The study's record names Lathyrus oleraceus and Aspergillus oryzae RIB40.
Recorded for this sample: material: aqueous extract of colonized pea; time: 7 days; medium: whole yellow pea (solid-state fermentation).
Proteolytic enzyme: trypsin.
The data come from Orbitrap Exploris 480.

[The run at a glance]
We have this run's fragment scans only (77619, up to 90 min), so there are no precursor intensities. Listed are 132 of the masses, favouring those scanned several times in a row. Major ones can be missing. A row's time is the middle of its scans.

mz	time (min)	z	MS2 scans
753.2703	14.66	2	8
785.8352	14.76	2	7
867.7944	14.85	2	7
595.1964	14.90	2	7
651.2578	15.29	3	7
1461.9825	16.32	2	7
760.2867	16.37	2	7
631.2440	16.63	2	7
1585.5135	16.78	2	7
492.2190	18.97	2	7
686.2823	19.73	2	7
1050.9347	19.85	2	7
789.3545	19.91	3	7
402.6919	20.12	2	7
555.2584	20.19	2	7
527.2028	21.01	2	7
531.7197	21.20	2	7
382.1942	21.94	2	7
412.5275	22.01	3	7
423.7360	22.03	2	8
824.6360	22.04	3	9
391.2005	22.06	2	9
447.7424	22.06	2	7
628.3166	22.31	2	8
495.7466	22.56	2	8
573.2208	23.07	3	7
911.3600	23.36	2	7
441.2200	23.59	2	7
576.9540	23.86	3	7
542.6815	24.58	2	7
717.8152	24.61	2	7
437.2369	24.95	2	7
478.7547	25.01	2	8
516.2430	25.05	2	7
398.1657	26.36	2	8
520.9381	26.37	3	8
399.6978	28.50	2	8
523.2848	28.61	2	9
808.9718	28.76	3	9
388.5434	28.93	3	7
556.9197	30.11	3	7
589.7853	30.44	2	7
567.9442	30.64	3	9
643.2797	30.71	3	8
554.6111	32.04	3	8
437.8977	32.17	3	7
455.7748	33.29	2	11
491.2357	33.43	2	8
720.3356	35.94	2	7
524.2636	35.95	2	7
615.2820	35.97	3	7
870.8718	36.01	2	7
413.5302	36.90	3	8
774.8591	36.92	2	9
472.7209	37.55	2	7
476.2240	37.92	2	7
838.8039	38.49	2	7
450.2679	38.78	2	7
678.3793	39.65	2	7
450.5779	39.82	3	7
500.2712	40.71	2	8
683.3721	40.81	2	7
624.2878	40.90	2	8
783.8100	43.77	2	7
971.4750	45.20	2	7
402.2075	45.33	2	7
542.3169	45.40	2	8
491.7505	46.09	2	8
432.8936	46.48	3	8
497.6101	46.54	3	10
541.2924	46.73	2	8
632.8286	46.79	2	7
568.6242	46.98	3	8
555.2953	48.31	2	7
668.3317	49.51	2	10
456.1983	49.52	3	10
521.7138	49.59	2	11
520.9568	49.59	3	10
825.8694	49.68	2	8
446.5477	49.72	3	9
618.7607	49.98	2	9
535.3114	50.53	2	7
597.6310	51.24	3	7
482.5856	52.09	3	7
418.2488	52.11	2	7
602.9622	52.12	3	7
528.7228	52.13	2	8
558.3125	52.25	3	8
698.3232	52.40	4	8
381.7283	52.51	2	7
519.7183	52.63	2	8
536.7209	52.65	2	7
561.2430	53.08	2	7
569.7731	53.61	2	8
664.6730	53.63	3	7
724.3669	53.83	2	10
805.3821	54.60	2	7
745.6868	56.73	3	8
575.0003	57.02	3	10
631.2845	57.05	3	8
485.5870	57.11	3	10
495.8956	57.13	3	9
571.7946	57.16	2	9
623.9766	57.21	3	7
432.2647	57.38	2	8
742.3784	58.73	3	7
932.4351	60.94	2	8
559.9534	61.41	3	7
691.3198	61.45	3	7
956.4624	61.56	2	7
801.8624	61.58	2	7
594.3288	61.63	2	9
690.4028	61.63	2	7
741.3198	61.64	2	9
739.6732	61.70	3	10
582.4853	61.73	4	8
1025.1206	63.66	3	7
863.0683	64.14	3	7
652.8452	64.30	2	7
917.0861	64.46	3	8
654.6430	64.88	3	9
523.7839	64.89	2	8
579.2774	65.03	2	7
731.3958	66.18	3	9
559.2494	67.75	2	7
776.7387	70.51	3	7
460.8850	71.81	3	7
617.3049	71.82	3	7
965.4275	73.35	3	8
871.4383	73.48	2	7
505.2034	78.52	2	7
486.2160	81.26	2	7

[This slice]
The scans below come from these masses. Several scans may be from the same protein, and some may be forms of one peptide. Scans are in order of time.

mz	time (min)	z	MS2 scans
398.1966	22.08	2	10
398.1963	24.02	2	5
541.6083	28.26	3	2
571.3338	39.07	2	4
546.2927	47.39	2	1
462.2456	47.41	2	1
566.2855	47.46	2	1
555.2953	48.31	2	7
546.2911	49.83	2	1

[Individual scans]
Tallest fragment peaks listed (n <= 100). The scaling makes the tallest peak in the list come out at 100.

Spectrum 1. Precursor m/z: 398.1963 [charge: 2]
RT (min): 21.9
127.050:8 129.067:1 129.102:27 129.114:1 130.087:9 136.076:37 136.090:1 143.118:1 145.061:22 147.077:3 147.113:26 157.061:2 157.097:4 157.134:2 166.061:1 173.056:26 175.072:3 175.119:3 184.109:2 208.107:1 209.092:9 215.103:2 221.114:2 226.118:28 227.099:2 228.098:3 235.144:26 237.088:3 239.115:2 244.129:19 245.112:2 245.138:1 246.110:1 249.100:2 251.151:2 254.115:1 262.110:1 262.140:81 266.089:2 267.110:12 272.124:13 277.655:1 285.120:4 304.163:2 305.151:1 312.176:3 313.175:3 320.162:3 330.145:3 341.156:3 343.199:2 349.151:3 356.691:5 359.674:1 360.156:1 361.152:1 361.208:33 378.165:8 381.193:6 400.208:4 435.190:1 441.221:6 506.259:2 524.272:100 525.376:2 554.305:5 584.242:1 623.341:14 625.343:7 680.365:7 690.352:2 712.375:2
Peptide candidates:
  DGVYVDK (prob. 0.99)
Source protein: Catalase B (catB, Q877A8)
Identified fragments:
524.272  y4
262.140  y2
136.076  imm(Y)
361.208  y3
129.102  y1-H2O
147.113  y1
173.056  b2
145.061  a2
244.129  a3
623.341  y5
272.124  b3
130.087  y1-NH3
378.165  YVD internal
680.365  y6
157.097  GV internal
320.162  GVY internal
312.176  y5++
245.112  y2-NH3
343.199  y3-H2O
506.259  y4-H2O
215.103  VD internal
254.115  b3-H2O
435.190  b4

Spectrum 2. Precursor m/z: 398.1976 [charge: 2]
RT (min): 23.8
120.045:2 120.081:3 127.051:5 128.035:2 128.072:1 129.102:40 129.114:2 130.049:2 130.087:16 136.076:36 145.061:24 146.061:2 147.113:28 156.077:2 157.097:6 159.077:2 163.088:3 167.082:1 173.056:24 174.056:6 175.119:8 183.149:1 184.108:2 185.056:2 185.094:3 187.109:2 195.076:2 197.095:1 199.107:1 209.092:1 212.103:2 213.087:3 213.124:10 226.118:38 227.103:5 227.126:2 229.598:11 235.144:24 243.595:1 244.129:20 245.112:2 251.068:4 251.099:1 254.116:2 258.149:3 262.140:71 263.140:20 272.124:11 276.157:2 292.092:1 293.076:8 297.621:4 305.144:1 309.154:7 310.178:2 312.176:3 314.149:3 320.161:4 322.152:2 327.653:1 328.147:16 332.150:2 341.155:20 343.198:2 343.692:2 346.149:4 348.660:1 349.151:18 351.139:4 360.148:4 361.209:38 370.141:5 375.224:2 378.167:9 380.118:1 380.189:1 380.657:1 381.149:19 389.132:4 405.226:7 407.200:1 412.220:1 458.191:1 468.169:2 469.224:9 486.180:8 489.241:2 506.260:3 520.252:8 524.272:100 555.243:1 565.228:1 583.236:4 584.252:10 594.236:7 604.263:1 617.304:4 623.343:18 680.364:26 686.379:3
Same precursor as scan 1, but 2 min later. Shared peaks include scan 1's b3, y1, y2, y3, y4, y5, y5++ and y6.
Peptide candidates:
  DGVYVDK (prob. 0.99)
Source protein: Catalase B (catB, Q877A8)
Identified fragments:
524.272  y4
262.140  y2
129.102  y1-H2O
361.209  y3
136.076  imm(Y)
147.113  y1
680.364  y6
235.144  VY-CO internal
145.061  a2
173.056  b2
263.140  VY internal
244.129  a3
623.343  y5
130.087  y1-NH3
272.124  b3
378.167  YVD internal
157.097  GV internal
320.161  GVY internal
312.176  y5++
506.260  y4-H2O
343.198  y3-H2O
245.112  y2-NH3
254.116  b3-H2O

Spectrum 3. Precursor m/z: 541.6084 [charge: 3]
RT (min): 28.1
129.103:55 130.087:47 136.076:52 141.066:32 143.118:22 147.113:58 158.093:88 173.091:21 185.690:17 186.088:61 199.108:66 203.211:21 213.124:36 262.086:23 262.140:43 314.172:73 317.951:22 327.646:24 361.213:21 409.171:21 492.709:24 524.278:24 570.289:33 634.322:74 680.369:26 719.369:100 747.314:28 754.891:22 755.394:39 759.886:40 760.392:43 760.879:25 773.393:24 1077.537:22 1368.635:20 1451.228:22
Relative to scan 2, the neutral mass is about 827.42 Da heavier. The peaks in common include that scan's y1, y2, y3, y4 and y6.
Peptide candidates:
  NAGIQTSRDGVYVDK (prob. 0.99)
Source protein: Catalase B (catB, Q877A8)
Identified fragments:
719.369  y13++
158.093  a2
634.322  y11++
186.088  b2
147.113  y1
129.103  y1-H2O
136.076  imm(Y)
130.087  y1-NH3
262.140  y2
755.394  y14++ M+1
570.289  y10++
680.369  y6
524.278  y4
754.891  y14++
361.213  y3

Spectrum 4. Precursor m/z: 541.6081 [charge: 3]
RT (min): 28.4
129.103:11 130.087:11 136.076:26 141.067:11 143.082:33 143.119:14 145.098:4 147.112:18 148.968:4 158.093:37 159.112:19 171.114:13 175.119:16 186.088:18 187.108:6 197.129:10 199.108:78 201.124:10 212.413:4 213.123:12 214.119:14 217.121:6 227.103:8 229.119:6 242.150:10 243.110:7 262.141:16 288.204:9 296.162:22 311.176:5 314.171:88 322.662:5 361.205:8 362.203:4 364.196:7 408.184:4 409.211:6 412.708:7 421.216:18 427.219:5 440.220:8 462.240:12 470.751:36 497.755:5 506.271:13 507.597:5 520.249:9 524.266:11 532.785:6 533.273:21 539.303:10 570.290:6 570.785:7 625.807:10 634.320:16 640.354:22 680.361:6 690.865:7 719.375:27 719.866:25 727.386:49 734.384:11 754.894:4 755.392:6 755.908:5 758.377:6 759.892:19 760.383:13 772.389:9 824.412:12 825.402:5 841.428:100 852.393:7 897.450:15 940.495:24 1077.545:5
The same precursor as scan 3 and at about the same time. The peaks in common include that scan's y2, y3, y4, y6, y10++, y11++, y13++ and y14++.
Peptide candidates:
  NAGIQTSRDGVYVDK (prob. 0.99)
Source protein: Catalase B (catB, Q877A8)
Identified fragments:
158.093  a2
719.375  y13++
136.076  imm(Y)
186.088  b2
147.112  y1
262.141  y2
634.320  y11++
506.271  y4-H2O
524.266  y4
129.103  y1-H2O
130.087  y1-NH3
242.150  AGI internal
625.807  y11-NH3++
361.205  y3
243.110  b3
690.865  y12++
680.361  y6
755.392  y14++ M+1
570.290  y10++
754.894  y14++

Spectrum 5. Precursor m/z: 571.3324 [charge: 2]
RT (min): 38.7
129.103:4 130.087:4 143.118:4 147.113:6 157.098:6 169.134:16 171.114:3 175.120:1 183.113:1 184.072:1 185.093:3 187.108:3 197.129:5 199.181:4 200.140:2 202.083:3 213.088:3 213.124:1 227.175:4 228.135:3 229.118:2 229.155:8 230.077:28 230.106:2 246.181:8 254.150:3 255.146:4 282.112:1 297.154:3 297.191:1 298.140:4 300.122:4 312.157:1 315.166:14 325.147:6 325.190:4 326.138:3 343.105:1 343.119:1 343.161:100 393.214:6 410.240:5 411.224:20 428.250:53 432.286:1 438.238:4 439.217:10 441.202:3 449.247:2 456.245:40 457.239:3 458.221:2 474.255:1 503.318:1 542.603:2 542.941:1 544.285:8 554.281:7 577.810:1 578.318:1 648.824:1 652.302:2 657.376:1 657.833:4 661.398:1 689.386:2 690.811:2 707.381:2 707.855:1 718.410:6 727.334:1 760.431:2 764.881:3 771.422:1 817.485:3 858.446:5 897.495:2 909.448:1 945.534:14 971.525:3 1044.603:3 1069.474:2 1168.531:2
Peptide candidates:
  PVGAVGSAATALK (prob. 0.90)
Source protein: Catalase B (catB, Q877A8)
Identified fragments:
169.134  a2
945.534  y11
718.410  y8
147.113  y1
197.129  b2
129.103  y1-H2O
325.190  b4
130.087  y1-NH3
1044.603  y12
817.485  y9
254.150  b3
432.286  y4
661.398  y7
297.191  a4
503.318  y5

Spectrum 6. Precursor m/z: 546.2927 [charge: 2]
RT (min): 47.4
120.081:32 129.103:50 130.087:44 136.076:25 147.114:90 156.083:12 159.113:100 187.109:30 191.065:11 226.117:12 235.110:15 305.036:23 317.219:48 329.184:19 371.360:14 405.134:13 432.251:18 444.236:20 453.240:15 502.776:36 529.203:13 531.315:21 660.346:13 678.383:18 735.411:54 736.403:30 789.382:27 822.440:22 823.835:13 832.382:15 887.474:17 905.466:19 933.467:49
Peptide candidates:
  SVT(-18.01)SGFVDGIK (prob. 0.85)
Source protein: Catalase B (catB, Q877A8)
Identified fragments:
159.113  a2
147.114  y1
735.411  y7
129.103  y1-H2O
317.219  y3
130.087  y1-NH3
502.776  y10++
120.081  imm(F)
187.109  b2
822.440  y8
531.315  y5
444.236  y9-H2O++
905.466  y9
678.383  y6
432.251  y4
887.474  y9-H2O
832.382  b9
453.240  y9++
660.346  b7

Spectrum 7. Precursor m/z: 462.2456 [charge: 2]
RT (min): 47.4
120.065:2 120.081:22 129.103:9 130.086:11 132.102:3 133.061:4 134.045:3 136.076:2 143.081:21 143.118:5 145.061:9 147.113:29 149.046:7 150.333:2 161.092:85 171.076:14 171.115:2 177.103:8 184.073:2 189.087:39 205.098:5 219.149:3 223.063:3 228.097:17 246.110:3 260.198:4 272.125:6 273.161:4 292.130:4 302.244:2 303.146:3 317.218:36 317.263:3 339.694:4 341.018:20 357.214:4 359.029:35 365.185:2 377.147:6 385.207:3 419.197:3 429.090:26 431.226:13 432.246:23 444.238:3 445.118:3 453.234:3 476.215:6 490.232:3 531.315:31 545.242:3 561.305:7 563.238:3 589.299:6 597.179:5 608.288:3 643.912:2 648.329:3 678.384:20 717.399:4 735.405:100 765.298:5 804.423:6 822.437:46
Compared with scan 6, this peptide measures about 168.09 Da lighter. The peaks in common include scan 6's y1, y3, y4, y5, y6, y7 and y8.
Peptide candidates:
  TSGFVDGIK (prob. 0.99)
Source protein: Catalase B (catB, Q877A8)
Identified fragments:
735.405  y7
161.092  a2
822.437  y8
189.087  b2
317.218  y3
531.315  y5
147.113  y1
432.246  y4
120.081  imm(F)
678.384  y6
228.097  b3-H2O
171.076  b2-H2O
130.086  y1-NH3
145.061  SG internal
129.103  y1-H2O
177.103  GF-CO internal
272.125  VDG internal
804.423  y8-H2O
205.098  GF internal
143.118  GI-CO internal
292.130  SGF internal
717.399  y7-H2O
260.198  y2
339.694  y6++
246.110  b3
385.207  VDGI internal
171.115  GI internal

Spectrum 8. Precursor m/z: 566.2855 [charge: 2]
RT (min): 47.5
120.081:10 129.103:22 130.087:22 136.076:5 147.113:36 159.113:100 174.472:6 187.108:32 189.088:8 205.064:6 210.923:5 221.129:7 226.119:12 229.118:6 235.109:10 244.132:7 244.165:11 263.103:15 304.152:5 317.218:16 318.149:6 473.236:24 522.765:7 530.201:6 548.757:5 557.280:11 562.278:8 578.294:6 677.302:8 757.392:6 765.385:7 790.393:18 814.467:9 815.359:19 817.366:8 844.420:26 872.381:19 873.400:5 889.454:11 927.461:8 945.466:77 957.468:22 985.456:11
Against scan 6, the neutral mass is about 39.99 Da heavier. Recurring here: scan 6's b2, y1 and y3. Shifted by that mass, divided by the ion's charge: scan 6's b9 to 872.381, y9 to 945.466, y9++ to 473.236, y10++ to 522.765.
Peptide candidates:
  SVTSGFVDGIK with a sodium ion in place of a proton (+21.982 Da) (unlocalised) (prob. 0.90)
Source protein: Catalase B (catB, Q877A8)
Identified fragments:
159.113  a2
945.466  y9
147.113  y1
187.108  b2
844.420  y8
473.236  y9++
957.468  a10
130.087  y1-NH3
129.103  y1-H2O
815.359  b8
872.381  b9
317.218  y3
985.456  b10
557.280  precursor-H2O++
120.081  imm(F)
927.461  y9-H2O
189.088  TS internal
522.765  y10++
757.392  y7

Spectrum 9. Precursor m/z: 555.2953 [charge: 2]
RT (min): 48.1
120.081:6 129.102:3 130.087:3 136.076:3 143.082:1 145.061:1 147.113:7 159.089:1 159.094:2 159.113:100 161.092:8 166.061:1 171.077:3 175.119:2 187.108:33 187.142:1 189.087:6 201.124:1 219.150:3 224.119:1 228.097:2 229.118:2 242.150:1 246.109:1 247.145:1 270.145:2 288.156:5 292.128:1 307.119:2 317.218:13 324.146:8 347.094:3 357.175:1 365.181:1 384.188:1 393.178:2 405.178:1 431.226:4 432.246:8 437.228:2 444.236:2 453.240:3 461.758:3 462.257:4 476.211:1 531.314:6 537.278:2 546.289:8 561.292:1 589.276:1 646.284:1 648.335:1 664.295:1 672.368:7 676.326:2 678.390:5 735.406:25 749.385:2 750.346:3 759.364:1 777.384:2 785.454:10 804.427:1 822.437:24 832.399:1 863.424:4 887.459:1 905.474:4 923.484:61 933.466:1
Relative to scan 6, the neutral mass is about 18.01 Da heavier. Shared peaks include scan 6's b2, y1, y3, y4, y5, y7 and y8. Shifted by that mass: scan 6's y9 to 923.484.
Peptide candidates:
  SVTSGFVDGIK (prob. 0.99)
Source protein: Catalase B (catB, Q877A8)
Identified fragments:
159.113  a2
923.484  y9
187.108  b2
735.406  y7
822.437  y8
317.218  y3
161.092  TS-CO internal
432.246  y4
546.289  precursor-H2O++
147.113  y1
189.087  TS internal
120.081  imm(F)
531.314  y5
288.156  b3
905.474  y9-H2O
130.087  y1-NH3
219.150  FV-CO internal
171.077  TS-H2O internal
129.102  y1-H2O
453.240  y9-H2O++
270.145  b3-H2O
228.097  TSG-H2O internal
393.178  TSGF internal
804.427  y8-H2O
201.124  VT internal
292.128  SGF internal
247.145  FV internal
145.061  SG internal
246.109  TSG internal
357.175  b4-H2O

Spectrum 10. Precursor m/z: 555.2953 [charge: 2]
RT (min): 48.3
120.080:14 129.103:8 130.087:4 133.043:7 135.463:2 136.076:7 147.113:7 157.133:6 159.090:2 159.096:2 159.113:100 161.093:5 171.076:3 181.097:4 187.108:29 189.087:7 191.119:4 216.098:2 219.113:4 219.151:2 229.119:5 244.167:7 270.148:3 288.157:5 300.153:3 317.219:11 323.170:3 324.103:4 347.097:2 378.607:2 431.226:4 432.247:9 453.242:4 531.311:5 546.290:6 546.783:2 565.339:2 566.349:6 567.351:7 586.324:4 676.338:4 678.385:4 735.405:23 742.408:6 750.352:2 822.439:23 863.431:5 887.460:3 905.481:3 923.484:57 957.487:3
Same precursor as scan 9 and at about the same time. Recurring here: that scan's b3, y1, y3, y4, y5, y7, y8 and y9.
Peptide candidates:
  SVTSGFVDGIK (prob. 0.99)
Source protein: Catalase B (catB, Q877A8)
Identified fragments:
159.113  a2
923.484  y9
187.108  b2
822.439  y8
735.405  y7
120.080  imm(F)
317.219  y3
432.247  y4
129.103  y1-H2O
147.113  y1
189.087  TS internal
546.290  precursor-H2O++
531.311  y5
288.157  b3
161.093  TS-CO internal
453.242  y9-H2O++
678.385  y6
130.087  y1-NH3
171.076  TS-H2O internal
905.481  y9-H2O
270.148  b3-H2O
546.783  precursor-NH3++

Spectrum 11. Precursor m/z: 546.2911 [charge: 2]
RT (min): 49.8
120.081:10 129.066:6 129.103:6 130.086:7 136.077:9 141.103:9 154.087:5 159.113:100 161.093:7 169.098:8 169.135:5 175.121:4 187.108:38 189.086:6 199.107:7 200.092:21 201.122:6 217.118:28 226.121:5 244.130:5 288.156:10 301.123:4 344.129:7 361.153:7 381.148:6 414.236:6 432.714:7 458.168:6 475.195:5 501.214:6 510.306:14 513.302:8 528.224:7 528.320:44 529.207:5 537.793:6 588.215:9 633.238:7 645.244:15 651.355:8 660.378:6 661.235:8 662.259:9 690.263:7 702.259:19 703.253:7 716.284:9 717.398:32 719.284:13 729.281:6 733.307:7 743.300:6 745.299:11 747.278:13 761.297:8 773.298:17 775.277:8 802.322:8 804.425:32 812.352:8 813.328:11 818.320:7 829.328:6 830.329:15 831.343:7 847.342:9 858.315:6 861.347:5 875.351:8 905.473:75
Compared with scan 9, the neutral mass is about 18.01 Da lighter. The peaks in common include scan 9's b2 and b3. Shifted by that mass: scan 9's y4 to 414.236, y5 to 513.302, y7 to 717.398, y8 to 804.425, y9 to 905.473.
Peptide candidates:
  SVTSGFVD(-18.01)GIK (prob. 0.85)
Source protein: Catalase B (catB, Q877A8)
Identified fragments:
159.113  a2
905.473  y9
187.108  b2
804.425  y8
717.398  y7
120.081  imm(F)
288.156  b3
169.098  b2-H2O
513.302  y5
130.086  y1-NH3
129.103  y1-H2O
660.378  y6
414.236  y4

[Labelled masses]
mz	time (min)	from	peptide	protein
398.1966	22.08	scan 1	DGVYVDK	catB
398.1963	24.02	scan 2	DGVYVDK	catB
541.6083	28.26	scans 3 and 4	NAGIQTSRDGVYVDK	catB
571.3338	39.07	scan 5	PVGAVGSAATALK	catB
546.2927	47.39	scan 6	SVT(-18.01)SGFVDGIK	catB
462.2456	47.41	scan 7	TSGFVDGIK	catB
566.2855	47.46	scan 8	SVTSGFVDGIK plus a sodium ion in place of a proton (+21.982 Da), site not determined	catB
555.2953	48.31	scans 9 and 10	SVTSGFVDGIK	catB
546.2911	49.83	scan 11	SVTSGFVD(-18.01)GIK	catB

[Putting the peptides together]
- Scans 1, 2, 3, 4, 5, 6, 7, 8, 9, 10 and 11: 5 peptides of Catalase B (catB, Q877A8). These scans cover residues 671-709 of its 725 residues.